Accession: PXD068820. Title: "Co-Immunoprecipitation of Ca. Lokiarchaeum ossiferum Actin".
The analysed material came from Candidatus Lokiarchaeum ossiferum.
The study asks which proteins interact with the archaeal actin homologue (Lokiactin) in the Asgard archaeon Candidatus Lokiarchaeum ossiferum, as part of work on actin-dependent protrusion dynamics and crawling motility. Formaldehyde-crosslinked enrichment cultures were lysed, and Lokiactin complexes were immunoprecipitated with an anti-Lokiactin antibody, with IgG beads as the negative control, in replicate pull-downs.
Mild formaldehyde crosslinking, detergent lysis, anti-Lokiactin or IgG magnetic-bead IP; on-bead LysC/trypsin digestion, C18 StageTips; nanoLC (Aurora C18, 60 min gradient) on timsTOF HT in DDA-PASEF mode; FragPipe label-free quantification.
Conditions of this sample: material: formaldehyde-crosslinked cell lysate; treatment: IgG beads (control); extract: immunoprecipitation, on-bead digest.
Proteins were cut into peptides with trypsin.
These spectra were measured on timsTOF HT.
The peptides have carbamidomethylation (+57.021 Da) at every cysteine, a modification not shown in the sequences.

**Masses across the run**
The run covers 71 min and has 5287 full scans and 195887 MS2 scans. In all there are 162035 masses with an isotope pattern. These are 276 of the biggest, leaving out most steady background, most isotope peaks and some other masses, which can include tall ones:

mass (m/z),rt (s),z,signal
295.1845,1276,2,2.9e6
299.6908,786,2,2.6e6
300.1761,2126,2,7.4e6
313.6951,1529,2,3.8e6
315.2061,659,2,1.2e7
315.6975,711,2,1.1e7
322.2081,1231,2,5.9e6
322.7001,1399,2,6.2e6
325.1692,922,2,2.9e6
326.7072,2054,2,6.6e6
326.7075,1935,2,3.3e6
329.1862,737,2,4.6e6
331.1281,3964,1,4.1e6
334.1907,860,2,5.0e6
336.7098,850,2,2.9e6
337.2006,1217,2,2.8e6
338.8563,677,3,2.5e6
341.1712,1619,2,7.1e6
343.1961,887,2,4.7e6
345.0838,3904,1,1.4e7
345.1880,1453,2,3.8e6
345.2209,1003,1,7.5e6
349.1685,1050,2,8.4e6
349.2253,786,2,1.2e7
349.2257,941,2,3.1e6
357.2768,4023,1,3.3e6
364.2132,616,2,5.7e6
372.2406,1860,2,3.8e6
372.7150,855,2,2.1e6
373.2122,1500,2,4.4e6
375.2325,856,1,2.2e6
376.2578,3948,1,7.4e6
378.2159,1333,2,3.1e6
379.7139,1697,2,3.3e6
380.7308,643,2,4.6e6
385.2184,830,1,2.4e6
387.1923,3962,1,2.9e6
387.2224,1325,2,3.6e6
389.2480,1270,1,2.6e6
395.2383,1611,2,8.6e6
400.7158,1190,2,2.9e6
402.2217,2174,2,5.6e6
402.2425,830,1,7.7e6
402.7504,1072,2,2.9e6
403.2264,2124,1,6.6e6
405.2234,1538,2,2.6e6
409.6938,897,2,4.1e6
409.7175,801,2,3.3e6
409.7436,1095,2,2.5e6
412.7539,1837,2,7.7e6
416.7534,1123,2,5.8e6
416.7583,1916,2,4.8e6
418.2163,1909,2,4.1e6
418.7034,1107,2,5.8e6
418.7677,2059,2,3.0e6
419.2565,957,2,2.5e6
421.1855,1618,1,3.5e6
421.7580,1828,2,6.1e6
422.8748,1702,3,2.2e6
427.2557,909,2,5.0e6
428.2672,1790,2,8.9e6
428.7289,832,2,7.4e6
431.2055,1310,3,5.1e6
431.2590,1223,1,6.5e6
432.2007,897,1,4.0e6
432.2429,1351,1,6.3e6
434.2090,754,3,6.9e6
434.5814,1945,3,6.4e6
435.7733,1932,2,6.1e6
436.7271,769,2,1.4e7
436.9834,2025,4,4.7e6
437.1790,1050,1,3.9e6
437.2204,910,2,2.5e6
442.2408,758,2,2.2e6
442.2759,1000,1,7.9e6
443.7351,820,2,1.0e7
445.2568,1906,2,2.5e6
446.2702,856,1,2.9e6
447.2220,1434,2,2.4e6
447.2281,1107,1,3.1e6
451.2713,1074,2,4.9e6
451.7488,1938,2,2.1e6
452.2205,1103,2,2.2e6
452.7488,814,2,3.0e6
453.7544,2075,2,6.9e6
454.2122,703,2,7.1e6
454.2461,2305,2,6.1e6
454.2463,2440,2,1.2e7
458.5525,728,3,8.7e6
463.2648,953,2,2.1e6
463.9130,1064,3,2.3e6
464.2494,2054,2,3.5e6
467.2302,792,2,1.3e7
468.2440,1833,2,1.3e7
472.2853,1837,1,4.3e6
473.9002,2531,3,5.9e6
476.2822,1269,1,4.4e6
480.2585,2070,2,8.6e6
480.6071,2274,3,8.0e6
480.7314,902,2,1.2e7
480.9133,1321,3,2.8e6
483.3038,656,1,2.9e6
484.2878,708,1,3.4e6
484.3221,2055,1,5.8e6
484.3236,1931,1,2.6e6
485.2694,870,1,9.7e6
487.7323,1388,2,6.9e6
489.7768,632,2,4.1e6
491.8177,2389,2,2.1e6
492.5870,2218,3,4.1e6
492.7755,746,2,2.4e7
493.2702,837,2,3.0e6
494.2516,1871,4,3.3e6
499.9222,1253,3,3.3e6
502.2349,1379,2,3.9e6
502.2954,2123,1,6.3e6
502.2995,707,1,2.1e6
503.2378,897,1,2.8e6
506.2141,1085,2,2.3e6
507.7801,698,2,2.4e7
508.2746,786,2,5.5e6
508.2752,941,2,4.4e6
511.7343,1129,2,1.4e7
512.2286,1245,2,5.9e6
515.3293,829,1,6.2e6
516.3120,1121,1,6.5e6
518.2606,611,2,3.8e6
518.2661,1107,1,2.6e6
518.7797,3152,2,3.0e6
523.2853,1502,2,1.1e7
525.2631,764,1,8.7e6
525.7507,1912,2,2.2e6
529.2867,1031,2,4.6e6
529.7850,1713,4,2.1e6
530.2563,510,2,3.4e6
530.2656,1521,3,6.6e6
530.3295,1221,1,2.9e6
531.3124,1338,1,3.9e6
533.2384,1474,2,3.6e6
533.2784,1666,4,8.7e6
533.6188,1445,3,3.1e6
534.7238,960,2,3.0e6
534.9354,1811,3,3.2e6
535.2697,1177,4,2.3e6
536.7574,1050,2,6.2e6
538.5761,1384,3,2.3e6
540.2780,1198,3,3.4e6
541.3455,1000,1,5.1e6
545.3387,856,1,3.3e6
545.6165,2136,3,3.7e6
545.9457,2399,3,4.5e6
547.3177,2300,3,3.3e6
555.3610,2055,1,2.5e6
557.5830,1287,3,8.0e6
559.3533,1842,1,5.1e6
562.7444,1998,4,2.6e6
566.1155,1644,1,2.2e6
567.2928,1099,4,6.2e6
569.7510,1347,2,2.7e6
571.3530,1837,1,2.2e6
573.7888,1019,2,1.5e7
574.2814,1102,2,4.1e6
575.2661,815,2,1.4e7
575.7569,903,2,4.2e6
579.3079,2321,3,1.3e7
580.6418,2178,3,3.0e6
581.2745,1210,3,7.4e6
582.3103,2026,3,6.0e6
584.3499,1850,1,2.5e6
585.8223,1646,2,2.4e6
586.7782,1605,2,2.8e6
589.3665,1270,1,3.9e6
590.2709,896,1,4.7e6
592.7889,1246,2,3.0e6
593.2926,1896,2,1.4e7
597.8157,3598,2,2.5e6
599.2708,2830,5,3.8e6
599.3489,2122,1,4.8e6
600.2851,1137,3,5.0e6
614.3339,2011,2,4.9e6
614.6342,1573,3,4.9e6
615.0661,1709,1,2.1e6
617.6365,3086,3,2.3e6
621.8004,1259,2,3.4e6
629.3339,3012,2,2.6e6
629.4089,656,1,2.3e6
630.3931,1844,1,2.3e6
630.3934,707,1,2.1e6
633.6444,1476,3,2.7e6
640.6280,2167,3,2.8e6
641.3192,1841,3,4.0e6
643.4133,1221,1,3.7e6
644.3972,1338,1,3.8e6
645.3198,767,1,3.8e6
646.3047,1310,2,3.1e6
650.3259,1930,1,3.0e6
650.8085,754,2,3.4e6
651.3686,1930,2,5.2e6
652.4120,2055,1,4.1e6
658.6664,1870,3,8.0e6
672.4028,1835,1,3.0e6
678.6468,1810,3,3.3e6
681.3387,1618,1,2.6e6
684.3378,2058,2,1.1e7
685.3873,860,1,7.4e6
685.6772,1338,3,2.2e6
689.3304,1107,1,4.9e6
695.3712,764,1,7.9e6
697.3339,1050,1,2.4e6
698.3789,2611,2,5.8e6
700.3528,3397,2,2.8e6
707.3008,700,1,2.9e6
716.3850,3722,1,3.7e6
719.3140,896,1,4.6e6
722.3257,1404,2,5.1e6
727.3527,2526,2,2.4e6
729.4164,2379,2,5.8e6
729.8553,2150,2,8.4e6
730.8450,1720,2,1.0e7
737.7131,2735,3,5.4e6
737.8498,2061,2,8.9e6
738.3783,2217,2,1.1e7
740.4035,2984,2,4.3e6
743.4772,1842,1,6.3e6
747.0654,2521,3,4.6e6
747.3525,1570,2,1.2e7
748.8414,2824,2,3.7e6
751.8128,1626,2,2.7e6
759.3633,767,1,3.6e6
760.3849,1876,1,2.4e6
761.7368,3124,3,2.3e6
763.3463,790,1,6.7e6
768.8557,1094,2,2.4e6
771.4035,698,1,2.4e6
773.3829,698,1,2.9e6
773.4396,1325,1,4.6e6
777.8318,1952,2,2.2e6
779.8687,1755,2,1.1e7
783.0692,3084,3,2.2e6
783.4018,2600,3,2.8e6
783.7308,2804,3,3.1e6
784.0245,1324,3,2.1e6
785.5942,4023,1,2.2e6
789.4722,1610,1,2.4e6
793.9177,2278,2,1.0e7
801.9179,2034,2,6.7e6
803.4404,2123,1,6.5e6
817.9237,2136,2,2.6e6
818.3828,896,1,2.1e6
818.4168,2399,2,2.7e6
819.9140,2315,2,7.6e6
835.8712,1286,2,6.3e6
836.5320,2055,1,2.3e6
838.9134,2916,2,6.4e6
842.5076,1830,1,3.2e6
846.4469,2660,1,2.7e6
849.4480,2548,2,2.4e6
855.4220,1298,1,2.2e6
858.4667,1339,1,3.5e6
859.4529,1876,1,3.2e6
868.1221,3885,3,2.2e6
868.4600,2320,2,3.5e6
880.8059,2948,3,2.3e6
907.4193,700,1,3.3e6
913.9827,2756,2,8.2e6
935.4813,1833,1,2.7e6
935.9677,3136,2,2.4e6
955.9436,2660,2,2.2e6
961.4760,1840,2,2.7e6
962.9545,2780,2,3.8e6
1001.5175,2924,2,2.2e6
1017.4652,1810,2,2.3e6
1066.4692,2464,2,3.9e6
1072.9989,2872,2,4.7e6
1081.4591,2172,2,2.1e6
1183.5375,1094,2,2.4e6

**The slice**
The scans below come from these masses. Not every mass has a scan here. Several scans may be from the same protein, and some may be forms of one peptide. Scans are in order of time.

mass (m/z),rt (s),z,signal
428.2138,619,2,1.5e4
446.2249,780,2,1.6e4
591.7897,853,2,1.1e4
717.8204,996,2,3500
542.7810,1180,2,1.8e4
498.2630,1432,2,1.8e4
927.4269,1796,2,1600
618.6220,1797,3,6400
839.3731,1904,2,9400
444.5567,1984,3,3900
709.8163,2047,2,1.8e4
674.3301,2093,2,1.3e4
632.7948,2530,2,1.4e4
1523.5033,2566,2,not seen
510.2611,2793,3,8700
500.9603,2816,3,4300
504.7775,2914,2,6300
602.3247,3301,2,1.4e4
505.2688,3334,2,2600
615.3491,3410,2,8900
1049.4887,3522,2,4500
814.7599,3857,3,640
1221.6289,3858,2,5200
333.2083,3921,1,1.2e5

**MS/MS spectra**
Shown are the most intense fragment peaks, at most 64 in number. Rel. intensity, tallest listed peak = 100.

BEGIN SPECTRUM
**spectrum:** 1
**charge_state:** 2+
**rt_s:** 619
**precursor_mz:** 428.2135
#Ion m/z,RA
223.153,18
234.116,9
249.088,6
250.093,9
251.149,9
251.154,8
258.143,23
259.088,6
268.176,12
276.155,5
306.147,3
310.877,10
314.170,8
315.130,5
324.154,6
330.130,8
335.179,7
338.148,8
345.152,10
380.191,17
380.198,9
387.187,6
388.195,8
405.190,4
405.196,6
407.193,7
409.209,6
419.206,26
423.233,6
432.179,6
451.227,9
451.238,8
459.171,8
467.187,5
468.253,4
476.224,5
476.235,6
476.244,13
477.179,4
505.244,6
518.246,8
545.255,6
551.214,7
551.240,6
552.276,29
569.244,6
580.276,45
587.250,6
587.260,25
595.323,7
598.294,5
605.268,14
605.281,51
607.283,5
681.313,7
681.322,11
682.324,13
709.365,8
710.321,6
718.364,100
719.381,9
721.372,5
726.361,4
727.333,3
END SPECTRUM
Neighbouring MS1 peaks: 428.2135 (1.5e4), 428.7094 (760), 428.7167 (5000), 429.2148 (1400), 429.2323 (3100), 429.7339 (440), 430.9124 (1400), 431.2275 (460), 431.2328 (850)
Ions assigned: 223.153 a2, 251.149 b2, 258.143 y2-18, 276.155 y2, 314.170 int(IEA), 330.130 int(EAE), 380.191 b3, 387.187 y3-18, 405.196 y3, 419.206 precursor-18(2+), 423.233 a4, 451.227 b4, 459.171 int(EAEE), 476.235 y4, 552.276 a5, 580.276 b5, 587.260 y5-18, 605.281 y5, 718.364 y6
Possible peptides: {"HIEAEEK": "secure, 99%"}

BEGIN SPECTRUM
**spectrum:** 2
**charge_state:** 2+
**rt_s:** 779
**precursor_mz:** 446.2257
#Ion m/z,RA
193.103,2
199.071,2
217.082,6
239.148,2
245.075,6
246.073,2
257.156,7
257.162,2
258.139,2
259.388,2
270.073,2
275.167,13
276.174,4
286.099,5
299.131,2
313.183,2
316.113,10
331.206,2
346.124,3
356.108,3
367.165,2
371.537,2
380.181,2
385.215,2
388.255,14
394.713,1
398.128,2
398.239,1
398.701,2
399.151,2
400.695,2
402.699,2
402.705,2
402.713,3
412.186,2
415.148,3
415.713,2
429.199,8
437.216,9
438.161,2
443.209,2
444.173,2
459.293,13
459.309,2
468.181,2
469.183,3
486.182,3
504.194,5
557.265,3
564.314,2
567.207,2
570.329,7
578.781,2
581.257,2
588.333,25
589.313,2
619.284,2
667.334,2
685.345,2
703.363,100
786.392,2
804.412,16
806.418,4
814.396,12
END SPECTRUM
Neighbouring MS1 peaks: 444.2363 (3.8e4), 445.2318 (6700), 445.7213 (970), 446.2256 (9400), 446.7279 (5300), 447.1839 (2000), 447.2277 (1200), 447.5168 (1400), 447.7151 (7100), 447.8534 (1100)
Ions assigned: 199.071 int(TD-18), 217.082 int(TD), 245.075 int(DE), 257.162 y2-18, 275.167 y2, 286.099 b3-18, 316.113 int(DEA), 346.124 int(TDE), 388.255 y3, 402.705 y7(2+), 415.148 b4-18, 429.199 int(DEAI), 437.216 precursor-18(2+), 459.293 y4, 486.182 b5-18, 504.194 b5, 570.329 y5-18, 588.333 y5, 685.345 y6-18, 703.363 y6, 786.392 y7-18, 804.412 y7
Possible peptides: {"STDEAIQK": "secure, 99%"}

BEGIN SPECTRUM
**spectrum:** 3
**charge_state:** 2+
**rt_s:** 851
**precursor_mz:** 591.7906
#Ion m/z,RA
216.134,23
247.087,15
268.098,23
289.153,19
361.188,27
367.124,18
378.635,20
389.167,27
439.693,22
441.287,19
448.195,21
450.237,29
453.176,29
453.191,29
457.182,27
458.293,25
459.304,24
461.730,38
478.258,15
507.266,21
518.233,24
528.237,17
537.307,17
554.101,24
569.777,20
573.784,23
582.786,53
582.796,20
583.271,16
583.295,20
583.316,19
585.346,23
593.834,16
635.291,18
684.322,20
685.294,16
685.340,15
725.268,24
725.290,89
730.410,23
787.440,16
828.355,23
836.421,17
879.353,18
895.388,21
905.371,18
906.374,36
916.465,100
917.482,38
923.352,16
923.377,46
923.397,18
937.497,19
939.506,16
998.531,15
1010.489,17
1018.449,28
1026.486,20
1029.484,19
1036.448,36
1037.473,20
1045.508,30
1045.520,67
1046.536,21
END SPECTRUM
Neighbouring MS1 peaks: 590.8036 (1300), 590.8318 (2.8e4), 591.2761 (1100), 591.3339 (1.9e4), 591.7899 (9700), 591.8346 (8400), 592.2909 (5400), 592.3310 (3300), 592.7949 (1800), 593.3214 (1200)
Ions assigned: 453.176 b4, 453.191 b9-18(2+), 458.293 y4, 582.786 precursor-18(2+), 583.271 precursor-17(2+), 725.290 b7, 730.410 y7, 787.440 y8, 895.388 a9, 905.371 b9-18, 906.374 b9-17, 916.465 y9, 923.377 b9, 1018.449 b10-18, 1045.520 y10
Possible peptides: {"HEEGSANPTLK": "secure, 99%"}

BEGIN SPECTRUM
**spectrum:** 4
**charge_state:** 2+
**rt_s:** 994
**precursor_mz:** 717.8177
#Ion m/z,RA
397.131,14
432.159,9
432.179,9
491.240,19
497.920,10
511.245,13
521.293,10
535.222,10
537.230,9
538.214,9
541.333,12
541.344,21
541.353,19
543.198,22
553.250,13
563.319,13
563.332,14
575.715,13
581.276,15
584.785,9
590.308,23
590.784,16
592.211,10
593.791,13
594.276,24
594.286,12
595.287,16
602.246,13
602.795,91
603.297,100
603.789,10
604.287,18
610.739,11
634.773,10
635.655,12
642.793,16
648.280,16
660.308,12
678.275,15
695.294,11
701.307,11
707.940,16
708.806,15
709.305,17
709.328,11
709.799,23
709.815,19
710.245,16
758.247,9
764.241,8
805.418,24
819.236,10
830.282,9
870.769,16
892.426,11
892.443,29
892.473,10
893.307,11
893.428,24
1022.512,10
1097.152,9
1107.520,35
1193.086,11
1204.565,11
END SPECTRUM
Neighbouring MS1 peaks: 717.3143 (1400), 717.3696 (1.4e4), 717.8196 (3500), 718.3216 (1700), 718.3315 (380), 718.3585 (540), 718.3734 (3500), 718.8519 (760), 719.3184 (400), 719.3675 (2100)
Ions assigned: 397.131 b4-18, 491.240 y5, 543.198 b5, 590.308 y6, 593.791 y12-18(2+), 594.276 y12-17(2+), 602.795 y12(2+), 603.297 y12(2+) iso1, 660.308 y13(2+), 708.806 precursor-18(2+), 709.305 precursor-17(2+), 805.418 y8, 892.443 y9, 1107.520 y11, 1204.565 y12
Possible peptides: {"DDPSQSTNVSGEAK": "favoured, 75%"}

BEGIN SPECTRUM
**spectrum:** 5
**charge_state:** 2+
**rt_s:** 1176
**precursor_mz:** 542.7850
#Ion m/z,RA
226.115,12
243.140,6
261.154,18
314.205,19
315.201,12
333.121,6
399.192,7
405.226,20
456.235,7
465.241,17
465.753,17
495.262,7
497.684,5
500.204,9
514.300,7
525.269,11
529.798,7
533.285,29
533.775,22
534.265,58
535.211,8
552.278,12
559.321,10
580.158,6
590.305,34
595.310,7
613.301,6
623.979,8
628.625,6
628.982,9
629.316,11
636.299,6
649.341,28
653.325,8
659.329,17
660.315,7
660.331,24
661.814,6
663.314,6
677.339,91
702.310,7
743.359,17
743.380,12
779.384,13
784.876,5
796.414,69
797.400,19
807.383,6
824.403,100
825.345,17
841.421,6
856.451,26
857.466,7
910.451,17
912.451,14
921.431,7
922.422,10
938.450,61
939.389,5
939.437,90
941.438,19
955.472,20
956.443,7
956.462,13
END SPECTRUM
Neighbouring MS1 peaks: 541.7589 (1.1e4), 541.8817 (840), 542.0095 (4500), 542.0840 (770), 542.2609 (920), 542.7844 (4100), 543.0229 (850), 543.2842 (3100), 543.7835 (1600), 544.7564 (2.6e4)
Ions assigned: 261.154 y2, 405.226 b3, 495.262 y4, 533.285 b4, 533.775 precursor-18(2+), 534.265 precursor-17(2+), 552.278 y5, 590.305 b5, 649.341 a6, 659.329 b6-18, 660.315 b6-17, 663.314 y6-17, 677.339 b6, 796.414 a7, 807.383 b7-17, 824.403 b7, 910.451 y8-18, 921.431 b8-17, 938.450 b8
Possible peptides: {"RFTQGSFNK": "secure, 99%"}

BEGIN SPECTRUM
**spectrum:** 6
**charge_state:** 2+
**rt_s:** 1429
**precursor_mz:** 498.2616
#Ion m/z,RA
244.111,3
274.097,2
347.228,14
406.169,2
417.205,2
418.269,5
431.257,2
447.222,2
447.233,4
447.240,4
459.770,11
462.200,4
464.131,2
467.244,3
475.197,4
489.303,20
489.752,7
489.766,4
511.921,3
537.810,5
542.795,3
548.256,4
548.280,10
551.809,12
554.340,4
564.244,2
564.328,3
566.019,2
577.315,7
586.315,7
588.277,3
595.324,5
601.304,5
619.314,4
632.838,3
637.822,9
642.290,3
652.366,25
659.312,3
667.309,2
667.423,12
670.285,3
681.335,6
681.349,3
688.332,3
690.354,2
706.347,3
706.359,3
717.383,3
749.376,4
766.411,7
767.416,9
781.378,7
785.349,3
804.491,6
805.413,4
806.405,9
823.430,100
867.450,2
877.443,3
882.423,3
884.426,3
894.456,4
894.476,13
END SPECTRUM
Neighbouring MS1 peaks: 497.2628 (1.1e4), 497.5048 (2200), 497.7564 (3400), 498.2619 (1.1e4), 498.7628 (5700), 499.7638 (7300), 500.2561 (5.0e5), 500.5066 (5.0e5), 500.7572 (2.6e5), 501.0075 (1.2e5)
Ions assigned: 347.228 y3, 406.169 int(AGNY), 418.269 y4, 489.303 y5, 489.752 precursor-17(2+), 652.366 y6, 749.376 y7-17, 766.411 y7, 805.413 y8-18, 806.405 y8-17, 823.430 y8, 877.443 y9-17, 894.476 y9
Possible peptides: {"TAGNYAASLK": "secure, 99%"}

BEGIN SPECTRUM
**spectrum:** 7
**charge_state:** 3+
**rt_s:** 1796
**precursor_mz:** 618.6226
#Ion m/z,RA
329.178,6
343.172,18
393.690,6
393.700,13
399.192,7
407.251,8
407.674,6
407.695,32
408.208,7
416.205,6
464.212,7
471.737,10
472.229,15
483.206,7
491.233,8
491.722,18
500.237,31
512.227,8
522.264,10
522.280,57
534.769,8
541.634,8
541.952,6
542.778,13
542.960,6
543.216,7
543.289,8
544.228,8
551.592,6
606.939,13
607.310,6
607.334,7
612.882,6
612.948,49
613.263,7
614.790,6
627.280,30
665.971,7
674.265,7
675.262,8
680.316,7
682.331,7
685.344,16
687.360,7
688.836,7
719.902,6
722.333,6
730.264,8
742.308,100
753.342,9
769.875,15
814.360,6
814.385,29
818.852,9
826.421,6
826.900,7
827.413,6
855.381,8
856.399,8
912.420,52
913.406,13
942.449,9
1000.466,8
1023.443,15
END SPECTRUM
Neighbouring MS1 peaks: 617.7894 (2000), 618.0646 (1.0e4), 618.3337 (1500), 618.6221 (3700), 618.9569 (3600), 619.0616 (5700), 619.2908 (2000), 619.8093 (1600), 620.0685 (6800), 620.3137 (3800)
Ions assigned: 343.172 b5(2+), 407.251 b3, 407.695 b6(2+), 464.212 y4, 483.206 y12(3+), 491.233 b8-18(2+), 491.722 b8-17(2+), 500.237 b8(2+), 512.227 y9-17(2+), 522.280 b4, 612.948 precursor-17(3+), 627.280 y5, 685.344 b5, 742.308 y6, 753.342 b12(2+), 814.385 b6, 818.852 b13(2+), 855.381 y7, 912.420 y8, 942.449 b7, 1023.443 y9-17
Possible peptides: {"LRHDYEQGIDYDMAK": "secure, 99%"}

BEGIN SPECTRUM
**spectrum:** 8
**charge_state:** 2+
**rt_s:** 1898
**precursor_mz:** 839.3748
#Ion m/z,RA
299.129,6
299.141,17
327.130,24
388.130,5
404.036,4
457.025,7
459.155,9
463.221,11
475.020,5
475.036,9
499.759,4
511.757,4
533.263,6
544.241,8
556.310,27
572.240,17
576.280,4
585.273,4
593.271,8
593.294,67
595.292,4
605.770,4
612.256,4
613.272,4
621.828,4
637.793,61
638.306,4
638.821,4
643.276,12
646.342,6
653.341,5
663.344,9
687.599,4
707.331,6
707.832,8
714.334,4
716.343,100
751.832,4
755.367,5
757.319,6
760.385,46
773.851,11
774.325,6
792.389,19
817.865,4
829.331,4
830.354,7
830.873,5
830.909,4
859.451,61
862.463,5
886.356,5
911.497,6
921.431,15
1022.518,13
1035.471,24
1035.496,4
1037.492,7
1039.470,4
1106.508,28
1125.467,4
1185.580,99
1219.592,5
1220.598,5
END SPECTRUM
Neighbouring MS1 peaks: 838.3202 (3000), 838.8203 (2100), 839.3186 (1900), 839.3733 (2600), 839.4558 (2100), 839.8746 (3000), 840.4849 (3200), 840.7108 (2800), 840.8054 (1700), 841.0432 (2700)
Ions assigned: 459.155 b4, 463.221 y4, 544.241 a5, 572.240 b5, 643.276 b6, 663.344 y6, 707.331 y13-18(2+), 707.832 y13-17(2+), 716.343 y13(2+), 757.319 b7, 773.851 y14(2+), 792.389 y7, 830.873 precursor-17(2+), 886.356 b8, 921.431 y8, 1035.471 y9, 1106.508 y10, 1219.592 y11, 1220.598 y11 iso1
Possible peptides: {"MDPDIANEESINSSR": "secure, 99%"}

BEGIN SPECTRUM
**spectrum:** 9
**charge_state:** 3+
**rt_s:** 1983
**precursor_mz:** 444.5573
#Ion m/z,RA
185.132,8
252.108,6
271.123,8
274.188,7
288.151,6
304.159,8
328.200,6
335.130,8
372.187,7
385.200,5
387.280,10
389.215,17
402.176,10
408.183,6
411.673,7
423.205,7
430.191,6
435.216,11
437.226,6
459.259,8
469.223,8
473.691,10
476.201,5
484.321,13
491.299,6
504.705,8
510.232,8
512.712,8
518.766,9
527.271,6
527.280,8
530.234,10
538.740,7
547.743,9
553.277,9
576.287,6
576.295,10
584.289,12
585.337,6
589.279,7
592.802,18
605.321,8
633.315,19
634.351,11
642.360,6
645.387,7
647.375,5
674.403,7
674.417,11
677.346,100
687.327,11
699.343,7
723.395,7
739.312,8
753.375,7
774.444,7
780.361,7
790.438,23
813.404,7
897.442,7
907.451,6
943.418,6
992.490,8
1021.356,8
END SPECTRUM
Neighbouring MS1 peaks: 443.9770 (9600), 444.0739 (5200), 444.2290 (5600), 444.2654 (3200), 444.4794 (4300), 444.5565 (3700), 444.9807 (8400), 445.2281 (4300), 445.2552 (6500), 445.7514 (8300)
Ions assigned: 372.187 y4-17, 389.215 y4, 435.216 b3, 518.766 y9-17(2+), 527.280 y9(2+), 584.289 y10-17(2+), 592.802 y10(2+), 605.321 a5, 633.315 b5, 699.343 y6, 897.442 y8
Possible peptides: {"FMRPTFYNGAK": "secure, 99%"}

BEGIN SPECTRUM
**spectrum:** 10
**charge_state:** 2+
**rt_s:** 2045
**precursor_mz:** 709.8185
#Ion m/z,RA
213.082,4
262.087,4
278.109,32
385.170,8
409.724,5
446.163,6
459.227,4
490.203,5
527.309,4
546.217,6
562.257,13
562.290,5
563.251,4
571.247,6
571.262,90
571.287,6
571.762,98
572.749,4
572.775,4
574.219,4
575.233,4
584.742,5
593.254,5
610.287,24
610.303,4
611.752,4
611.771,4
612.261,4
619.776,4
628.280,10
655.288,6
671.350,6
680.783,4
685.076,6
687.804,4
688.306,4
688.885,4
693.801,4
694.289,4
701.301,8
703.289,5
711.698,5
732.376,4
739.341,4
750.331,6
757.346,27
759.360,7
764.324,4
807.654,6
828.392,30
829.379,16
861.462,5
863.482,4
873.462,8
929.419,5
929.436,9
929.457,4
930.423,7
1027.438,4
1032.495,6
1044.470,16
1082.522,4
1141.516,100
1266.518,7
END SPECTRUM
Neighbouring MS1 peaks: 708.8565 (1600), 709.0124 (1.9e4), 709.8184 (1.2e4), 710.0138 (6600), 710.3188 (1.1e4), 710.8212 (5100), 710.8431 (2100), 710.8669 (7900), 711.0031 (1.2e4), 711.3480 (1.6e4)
Ions assigned: 278.109 b2, 385.170 int(PDTA), 490.203 b4, 562.257 y10-18(2+), 571.262 y10(2+), 571.762 y10(2+) iso1, 574.219 b5-17, 593.254 y5-17, 610.287 y5, 619.776 y11-17(2+), 628.280 y11(2+), 701.301 precursor-17(2+), 739.341 y6-18, 757.346 y6, 828.392 y7, 929.436 y8, 1027.438 y9-17, 1044.470 y9, 1141.516 y10
Possible peptides: {"YNPDTAFGNYEK": "secure, 99%"}

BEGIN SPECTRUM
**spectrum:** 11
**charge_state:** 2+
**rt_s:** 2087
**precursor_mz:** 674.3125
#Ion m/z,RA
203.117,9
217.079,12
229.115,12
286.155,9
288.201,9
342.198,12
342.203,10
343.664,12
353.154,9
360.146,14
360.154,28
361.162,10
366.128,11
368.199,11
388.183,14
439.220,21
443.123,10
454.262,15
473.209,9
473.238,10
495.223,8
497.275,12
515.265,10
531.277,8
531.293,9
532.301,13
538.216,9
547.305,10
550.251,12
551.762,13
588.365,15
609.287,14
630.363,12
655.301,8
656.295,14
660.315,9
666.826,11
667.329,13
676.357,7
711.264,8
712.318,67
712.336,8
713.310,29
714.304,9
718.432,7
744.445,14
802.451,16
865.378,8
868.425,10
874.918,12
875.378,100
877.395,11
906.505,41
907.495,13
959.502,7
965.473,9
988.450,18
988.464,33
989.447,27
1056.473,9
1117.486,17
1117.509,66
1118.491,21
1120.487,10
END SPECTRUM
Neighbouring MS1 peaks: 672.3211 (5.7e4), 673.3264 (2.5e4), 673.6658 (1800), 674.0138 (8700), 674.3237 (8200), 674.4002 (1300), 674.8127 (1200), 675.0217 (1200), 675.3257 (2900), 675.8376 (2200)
Ions assigned: 342.203 int(VEI), 360.154 b3, 439.220 y3, 473.238 b4, 550.251 y4-18, 655.301 y5, 712.318 y6, 875.378 y7, 988.464 y8, 1117.509 y9
Possible peptides: {"MVEIYGSEYEK": "secure, 99%"}

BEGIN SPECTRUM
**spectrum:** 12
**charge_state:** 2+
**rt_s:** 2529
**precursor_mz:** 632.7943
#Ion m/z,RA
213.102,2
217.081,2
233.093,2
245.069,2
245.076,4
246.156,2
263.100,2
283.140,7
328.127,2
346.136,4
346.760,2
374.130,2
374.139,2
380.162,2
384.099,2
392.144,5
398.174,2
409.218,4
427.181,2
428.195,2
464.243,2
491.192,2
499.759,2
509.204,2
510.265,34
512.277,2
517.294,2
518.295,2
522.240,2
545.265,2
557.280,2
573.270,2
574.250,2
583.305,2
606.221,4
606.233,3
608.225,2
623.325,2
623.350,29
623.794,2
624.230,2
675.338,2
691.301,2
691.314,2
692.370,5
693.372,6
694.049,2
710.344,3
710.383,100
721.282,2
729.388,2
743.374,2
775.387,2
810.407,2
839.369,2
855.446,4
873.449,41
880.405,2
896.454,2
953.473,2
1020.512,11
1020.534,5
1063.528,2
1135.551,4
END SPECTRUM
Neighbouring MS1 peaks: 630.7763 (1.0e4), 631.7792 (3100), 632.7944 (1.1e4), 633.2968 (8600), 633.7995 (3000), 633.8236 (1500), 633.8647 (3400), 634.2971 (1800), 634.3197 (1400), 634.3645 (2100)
Ions assigned: 217.081 a2, 245.076 b2, 246.156 y2, 263.100 int(DF), 392.144 b3, 409.218 y3, 510.265 y4, 623.350 y5, 623.794 precursor-18(2+), 624.230 b5-18, 692.370 y6-18, 710.383 y6, 873.449 y7, 1020.512 y8, 1135.551 y9
Possible peptides: {"EDFYSLTYAR": "secure, 99%"}

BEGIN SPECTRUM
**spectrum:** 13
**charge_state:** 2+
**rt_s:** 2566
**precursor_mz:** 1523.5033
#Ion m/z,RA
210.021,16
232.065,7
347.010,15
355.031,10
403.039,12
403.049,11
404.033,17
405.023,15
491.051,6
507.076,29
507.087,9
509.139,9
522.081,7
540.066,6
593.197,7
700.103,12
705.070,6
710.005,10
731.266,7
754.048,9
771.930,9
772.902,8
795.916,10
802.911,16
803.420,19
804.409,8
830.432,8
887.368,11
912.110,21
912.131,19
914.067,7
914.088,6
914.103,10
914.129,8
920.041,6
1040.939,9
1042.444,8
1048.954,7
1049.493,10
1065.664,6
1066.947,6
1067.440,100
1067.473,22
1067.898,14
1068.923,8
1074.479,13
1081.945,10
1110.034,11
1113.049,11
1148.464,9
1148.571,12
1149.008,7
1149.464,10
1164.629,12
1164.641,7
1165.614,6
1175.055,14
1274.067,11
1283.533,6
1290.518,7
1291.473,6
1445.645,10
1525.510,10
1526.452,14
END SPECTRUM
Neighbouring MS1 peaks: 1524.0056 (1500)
Ions assigned: none made
Possible peptides: unidentified

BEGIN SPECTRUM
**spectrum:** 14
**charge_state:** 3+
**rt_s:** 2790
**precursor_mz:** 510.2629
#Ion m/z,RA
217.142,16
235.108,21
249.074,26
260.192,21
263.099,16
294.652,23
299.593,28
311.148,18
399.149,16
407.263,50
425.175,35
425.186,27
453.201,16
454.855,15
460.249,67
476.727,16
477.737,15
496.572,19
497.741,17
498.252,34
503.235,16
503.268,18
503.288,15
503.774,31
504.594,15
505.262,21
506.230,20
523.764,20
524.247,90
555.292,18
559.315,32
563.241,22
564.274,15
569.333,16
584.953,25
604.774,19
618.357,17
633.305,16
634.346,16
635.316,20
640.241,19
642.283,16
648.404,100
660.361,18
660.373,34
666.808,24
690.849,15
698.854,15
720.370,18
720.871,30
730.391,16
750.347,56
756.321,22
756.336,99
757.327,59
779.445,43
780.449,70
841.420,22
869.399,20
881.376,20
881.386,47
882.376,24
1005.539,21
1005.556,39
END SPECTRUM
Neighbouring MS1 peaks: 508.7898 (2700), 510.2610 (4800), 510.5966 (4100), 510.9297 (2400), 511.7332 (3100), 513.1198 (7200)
Ions assigned: 260.192 y2, 311.148 b6(2+), 407.263 y3, 425.175 b4, 497.741 b9(2+), 503.268 y8(2+), 504.594 precursor-17(3+), 506.230 b5-18, 524.247 b5, 648.404 y5, 720.370 y12-18(2+), 720.871 y12-17(2+), 750.347 b7, 779.445 y6, 881.386 b8, 1005.539 y8
Possible peptides: {"ASEHVPEMIQFIK": "secure, 99%"}

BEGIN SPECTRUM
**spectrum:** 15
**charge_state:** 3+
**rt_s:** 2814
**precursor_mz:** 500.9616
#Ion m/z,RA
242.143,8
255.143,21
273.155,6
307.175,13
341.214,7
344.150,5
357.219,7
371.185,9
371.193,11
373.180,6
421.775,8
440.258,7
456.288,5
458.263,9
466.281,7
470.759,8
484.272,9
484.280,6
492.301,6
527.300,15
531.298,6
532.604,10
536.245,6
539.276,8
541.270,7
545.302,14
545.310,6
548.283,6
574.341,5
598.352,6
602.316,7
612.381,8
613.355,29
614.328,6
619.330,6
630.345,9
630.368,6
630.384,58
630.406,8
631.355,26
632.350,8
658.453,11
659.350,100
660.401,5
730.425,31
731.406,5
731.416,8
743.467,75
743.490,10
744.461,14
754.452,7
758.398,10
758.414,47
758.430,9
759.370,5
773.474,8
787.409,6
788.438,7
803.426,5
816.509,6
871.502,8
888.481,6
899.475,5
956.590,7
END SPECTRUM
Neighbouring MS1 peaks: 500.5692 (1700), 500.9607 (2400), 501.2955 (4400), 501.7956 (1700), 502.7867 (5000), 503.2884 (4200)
Ions assigned: 273.155 b5(2+), 357.219 b3, 371.193 b8-17(2+), 421.775 y7(2+), 440.258 b4-18, 484.280 int(IQEL), 527.300 b5-18, 545.302 b5, 602.316 b6, 612.381 y5-18, 613.355 y5-17, 630.384 y5, 631.355 a7, 659.350 b7, 730.425 a8, 743.467 y6, 758.414 b8, 871.502 b9, 956.590 y9
Possible peptides: {"RISTSGGVIQELLK": "probable, 90%"}

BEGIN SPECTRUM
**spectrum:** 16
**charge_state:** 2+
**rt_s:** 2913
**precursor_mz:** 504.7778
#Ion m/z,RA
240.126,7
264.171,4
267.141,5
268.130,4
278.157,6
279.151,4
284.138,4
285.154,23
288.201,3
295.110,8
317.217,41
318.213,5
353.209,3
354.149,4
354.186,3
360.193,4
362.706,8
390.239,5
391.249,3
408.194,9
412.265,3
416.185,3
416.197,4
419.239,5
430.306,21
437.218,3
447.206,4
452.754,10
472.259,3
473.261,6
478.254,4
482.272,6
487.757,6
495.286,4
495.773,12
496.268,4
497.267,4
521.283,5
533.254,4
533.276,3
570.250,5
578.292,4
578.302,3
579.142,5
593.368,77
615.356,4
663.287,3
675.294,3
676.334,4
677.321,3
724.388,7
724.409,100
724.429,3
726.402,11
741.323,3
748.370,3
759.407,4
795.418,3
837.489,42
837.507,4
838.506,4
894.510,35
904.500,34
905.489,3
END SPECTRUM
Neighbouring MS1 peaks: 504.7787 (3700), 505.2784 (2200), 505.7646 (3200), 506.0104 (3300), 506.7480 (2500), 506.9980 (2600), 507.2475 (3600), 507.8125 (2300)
Ions assigned: 267.141 b3-18, 268.130 b3-17, 285.154 b3, 295.110 int(MY), 317.217 y3, 362.706 y6(2+), 390.239 int(YIL), 408.194 int(LMY), 416.197 b4, 430.306 y4, 495.773 precursor-18(2+), 496.268 precursor-17(2+), 593.368 y5, 724.409 y6, 837.489 y7, 894.510 y8
Possible peptides: {"NGLMYILGK": "secure, 99%"}

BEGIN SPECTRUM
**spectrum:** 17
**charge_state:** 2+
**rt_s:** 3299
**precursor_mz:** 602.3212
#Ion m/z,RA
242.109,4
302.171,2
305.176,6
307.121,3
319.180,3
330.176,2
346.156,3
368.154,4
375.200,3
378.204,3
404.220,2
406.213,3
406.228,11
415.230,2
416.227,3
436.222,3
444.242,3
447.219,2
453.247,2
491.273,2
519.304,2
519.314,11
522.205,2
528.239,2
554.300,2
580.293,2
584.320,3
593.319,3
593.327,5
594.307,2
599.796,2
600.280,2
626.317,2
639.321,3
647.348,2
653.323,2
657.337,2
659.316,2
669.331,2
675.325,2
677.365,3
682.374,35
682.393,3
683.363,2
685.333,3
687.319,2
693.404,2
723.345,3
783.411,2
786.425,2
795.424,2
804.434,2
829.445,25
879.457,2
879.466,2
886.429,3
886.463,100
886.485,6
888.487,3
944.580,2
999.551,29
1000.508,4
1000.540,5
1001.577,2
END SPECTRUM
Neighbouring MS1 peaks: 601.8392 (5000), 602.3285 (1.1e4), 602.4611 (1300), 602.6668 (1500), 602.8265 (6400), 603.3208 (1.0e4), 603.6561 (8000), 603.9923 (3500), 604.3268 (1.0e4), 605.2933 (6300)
Ions assigned: 302.171 int(LTS), 375.200 b4, 378.204 int(YLT), 406.228 y4, 415.230 y7(2+), 491.273 y9-18(2+), 519.314 y5, 593.319 precursor-18(2+), 657.337 a6, 682.374 y6, 685.333 b6, 829.445 y7, 886.463 y8, 999.551 y9
Possible peptides: {"GFLGFYLTSAK": "secure, 99%"}

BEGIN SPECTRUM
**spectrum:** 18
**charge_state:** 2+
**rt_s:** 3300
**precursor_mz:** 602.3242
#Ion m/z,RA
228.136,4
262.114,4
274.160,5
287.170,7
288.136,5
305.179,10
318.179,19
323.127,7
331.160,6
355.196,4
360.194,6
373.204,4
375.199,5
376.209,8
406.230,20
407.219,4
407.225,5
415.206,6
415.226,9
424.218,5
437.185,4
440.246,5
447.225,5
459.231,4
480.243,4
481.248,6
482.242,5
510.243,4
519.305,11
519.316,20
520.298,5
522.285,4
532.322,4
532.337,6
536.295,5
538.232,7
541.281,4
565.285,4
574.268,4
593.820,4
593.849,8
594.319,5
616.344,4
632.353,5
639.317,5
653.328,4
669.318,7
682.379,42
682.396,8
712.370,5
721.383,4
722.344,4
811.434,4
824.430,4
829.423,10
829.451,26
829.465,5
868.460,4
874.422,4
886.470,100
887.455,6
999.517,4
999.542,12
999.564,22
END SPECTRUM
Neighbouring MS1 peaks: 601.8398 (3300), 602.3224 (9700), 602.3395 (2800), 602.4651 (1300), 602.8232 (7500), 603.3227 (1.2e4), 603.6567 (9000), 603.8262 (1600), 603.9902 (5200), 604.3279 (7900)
The same precursor as scan 17 and at about the same time. The peaks in common include scan 17's b4, y4, y5, y6, y7, y7(2+), y8 and y9.
Ions assigned: 287.170 y3-18, 305.179 y3, 318.179 b3, 375.199 b4, 406.230 y4, 415.226 y7(2+), 481.248 int(LGFY), 519.316 y5, 593.820 precursor-17(2+), 594.319 precursor-17(2+) iso1, 682.379 y6, 811.434 y7-18, 829.451 y7, 868.460 y8-18, 886.470 y8, 999.542 y9
Possible peptides: {"GFLGFYLTSAK": "secure, 99%"}

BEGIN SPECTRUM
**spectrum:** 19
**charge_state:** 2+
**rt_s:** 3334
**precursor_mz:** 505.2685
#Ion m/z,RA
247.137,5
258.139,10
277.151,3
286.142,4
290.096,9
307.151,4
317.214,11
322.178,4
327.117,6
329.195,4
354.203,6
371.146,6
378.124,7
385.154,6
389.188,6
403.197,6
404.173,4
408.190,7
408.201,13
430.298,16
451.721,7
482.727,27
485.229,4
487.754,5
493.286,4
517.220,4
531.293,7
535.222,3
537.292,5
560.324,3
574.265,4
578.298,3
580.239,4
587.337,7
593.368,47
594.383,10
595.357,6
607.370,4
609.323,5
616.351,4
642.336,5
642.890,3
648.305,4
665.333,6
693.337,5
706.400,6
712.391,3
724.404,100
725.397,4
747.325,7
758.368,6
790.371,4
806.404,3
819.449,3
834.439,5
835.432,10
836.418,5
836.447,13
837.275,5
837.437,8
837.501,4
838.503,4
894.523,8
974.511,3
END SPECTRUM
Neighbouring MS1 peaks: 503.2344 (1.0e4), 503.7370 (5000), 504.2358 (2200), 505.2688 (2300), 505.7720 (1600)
Against scan 16, this peptide measures about 0.98 Da heavier. The peaks in common include that scan's y3, y4, y5, y6, y7 and y8. Shifted by that mass: that scan's b3 to 286.142.
Ions assigned: 286.142 b3, 317.214 y3, 430.298 y4, 580.239 b5, 593.368 y5, 665.333 a6, 693.337 b6, 724.404 y6, 806.404 b7, 837.501 y7, 838.503 y7 iso1, 894.523 y8
Possible peptides: {"N(+0.98)GLMYILGK": "secure, 98%"}

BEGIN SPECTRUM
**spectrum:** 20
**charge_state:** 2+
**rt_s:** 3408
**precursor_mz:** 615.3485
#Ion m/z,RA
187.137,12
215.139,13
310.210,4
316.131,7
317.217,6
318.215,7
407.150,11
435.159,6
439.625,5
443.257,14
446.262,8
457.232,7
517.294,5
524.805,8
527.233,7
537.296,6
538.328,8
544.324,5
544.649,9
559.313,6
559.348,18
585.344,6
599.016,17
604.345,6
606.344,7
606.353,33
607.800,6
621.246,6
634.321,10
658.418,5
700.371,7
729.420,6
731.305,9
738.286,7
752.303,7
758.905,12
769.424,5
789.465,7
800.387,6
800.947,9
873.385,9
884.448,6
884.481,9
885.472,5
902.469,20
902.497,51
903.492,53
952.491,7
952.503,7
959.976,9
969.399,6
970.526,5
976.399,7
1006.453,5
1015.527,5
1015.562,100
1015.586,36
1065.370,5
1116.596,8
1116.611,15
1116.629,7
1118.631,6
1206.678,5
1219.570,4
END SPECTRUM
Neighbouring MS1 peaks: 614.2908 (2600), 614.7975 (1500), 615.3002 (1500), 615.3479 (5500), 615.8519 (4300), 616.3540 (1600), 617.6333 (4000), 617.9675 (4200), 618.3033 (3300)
Ions assigned: 215.139 b2, 310.210 b3-18, 317.217 y3, 443.257 b4, 446.262 y4, 457.232 int(IDEV), 559.348 y5, 606.344 precursor-18(2+), 658.418 y6, 884.481 y8-18, 885.472 y8-17, 902.469 y8, 952.503 b9-18, 970.526 b9, 1015.562 y9, 1116.611 y10
Possible peptides: {"ITIDEVIEGIK": "secure, 99%"}

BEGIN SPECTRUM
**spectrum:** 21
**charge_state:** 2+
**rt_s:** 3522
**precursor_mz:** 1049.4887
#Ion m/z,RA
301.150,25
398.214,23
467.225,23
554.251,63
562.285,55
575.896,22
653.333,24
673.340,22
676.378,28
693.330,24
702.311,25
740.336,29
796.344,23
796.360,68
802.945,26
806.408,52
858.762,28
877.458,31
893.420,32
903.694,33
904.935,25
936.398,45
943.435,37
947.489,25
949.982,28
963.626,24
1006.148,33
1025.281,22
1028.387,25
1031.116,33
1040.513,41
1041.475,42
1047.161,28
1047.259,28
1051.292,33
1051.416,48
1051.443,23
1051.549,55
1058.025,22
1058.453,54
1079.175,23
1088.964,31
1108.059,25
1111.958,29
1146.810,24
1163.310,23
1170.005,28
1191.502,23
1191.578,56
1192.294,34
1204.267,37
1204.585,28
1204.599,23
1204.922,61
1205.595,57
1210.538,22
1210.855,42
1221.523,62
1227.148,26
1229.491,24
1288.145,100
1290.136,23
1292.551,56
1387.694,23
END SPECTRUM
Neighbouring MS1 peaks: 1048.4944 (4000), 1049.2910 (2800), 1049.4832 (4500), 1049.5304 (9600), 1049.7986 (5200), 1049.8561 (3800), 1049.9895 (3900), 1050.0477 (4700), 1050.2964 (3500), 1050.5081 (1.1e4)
Ions assigned: 467.225 y3, 554.251 y4, 562.285 b5, 796.360 y7, 806.408 b7, 877.458 b8, 936.398 y16(2+), 943.435 y8, 1040.513 b9, 1058.453 y9, 1221.523 y10, 1292.551 y11
Possible peptides: {"ILGYDLMAYDFGGQSEYR": "secure, 98%"}

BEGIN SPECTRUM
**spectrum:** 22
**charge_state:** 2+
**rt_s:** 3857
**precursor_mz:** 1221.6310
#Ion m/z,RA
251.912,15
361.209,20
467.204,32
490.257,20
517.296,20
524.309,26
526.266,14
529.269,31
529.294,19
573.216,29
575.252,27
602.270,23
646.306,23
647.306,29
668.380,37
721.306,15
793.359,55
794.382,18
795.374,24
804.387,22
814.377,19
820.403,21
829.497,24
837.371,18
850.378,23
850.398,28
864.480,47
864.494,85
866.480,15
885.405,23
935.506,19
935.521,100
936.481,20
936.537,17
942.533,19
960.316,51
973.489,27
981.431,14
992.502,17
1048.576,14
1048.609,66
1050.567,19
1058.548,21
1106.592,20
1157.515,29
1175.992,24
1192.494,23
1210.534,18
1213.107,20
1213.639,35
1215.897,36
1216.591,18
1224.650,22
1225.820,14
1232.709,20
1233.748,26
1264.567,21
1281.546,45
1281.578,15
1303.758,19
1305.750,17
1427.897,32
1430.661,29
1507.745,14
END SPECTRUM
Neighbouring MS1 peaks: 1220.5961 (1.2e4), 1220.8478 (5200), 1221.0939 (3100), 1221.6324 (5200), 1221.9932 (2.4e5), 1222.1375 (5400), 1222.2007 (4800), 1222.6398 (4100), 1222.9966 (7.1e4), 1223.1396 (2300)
Ions assigned: 524.309 y4, 646.306 b7, 793.359 b8, 850.398 b9, 864.480 y8, 935.521 y9, 981.431 b10, 1048.609 y10, 1210.534 b13, 1213.107 precursor-17(2+), 1232.709 y12, 1281.578 b14, 1303.758 y13, 1507.745 b16
Possible peptides: {"SGSLTEAFGMGTAAIIAPVGSITYK": "probable, 90%"}

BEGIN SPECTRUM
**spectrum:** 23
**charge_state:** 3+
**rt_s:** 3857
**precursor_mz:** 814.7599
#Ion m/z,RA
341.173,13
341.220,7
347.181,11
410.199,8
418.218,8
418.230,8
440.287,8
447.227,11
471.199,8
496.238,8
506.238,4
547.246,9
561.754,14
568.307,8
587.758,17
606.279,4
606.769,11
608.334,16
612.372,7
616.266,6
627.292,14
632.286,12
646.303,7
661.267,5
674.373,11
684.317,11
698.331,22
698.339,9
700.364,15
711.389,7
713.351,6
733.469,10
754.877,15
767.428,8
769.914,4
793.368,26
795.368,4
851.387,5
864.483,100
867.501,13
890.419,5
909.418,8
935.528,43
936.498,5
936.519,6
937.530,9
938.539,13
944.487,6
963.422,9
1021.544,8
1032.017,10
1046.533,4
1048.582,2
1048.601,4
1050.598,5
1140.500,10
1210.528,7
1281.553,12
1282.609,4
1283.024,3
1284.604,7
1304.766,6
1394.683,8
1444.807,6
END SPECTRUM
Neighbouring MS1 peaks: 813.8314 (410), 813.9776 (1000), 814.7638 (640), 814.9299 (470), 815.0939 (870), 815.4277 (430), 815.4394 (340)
Same neutral mass as scan 22, in a different charge state and at about the same time. The peaks in common include scan 22's b7, b8, b13, b14, y8, y9 and y10.
Ions assigned: 646.303 b7, 767.428 y7, 793.368 b8, 864.483 y8, 935.528 y9, 963.422 b10-18, 1048.601 y10, 1210.528 b13, 1281.553 b14, 1394.683 b15, 1444.807 y15-17
Possible peptides: {"SGSLTEAFGMGTAAIIAPVGSITYK": "probable, 90%"}

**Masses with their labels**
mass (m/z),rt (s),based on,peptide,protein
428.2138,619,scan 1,HIEAEEK,rps8
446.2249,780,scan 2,STDEAIQK,Branched-chain-amino-acid transaminase (A0ABY6HQJ4)
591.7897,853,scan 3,HEEGSANPTLK,cysS
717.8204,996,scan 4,DDPSQSTNVSGEAK (uncertain),-
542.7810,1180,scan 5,RFTQGSFNK,GTP-binding protein (A0ABY6HZJ3)
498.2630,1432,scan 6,TAGNYAASLK,Branched-chain-amino-acid transaminase (A0ABY6HQJ4)
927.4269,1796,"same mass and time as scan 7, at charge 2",LRHDYEQGIDYDMAK,"Ribose 1,5-bisphosphate isomerase (A0ABY6HXR0)"
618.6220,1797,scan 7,LRHDYEQGIDYDMAK,"Ribose 1,5-bisphosphate isomerase (A0ABY6HXR0)"
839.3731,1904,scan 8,MDPDIANEESINSSR,Uncharacterized protein (A0ABY6HW21)
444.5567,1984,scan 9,FMRPTFYNGAK,GTP-binding protein (A0ABY6HZJ3)
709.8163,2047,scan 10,YNPDTAFGNYEK,"Ribose 1,5-bisphosphate isomerase (A0ABY6HXR0)"
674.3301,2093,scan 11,MVEIYGSEYEK,"Ribose 1,5-bisphosphate isomerase (A0ABY6HXR0)"
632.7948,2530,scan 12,EDFYSLTYAR,Uncharacterized protein (A0ABY6HW21)
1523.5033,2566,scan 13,unassigned,-
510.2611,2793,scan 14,ASEHVPEMIQFIK,cysS
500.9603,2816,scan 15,RISTSGGVIQELLK,Uncharacterized protein (A0ABY6HW21)
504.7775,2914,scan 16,NGLMYILGK,"Ribose 1,5-bisphosphate isomerase (A0ABY6HXR0)"
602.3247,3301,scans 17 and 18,GFLGFYLTSAK,GTP-binding protein (A0ABY6HZJ3)
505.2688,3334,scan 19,N(+0.98)GLMYILGK,"Ribose 1,5-bisphosphate isomerase (A0ABY6HXR0)"
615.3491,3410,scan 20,ITIDEVIEGIK,Branched-chain-amino-acid transaminase (A0ABY6HQJ4)
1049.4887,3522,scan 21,ILGYDLMAYDFGGQSEYR,Uncharacterized protein (A0ABY6HW21)
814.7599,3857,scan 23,SGSLTEAFGMGTAAIIAPVGSITYK,Branched-chain-amino-acid transaminase (A0ABY6HQJ4)
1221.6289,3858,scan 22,SGSLTEAFGMGTAAIIAPVGSITYK,Branched-chain-amino-acid transaminase (A0ABY6HQJ4)
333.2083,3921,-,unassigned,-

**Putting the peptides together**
- Scans 2, 6, 20, 22 and 23: 4 peptides of Branched-chain-amino-acid transaminase (NEF87_001447, A0ABY6HQJ4). These scans cover residues 196-213 and 279-314 of its 356 residues.
- Scans 3 and 14: 2 peptides of Cysteine--tRNA ligase (cysS, A0ABY6HU30). These scans cover residues 130-142 and 345-355 of its 462 residues.
- Scans 5, 9, 17 and 18: 3 peptides of GTP-binding protein (NEF87_005026, A0ABY6HZJ3). These scans cover residues 30-38, 78-88 and 149-159 of its 183 residues.
- Scans 7, 10, 11, 16 and 19: 4 peptides of Ribose 1,5-bisphosphate isomerase (NEF87_003641, A0ABY6HXR0). These scans cover residues 68-102 and 241-252 of its 329 residues.
- Scans 8, 12, 15 and 21: 4 peptides of Uncharacterized protein (NEF87_003044, A0ABY6HW21). These scans cover residues 143-160, 219-233, 273-286 and 342-351 of its 400 residues.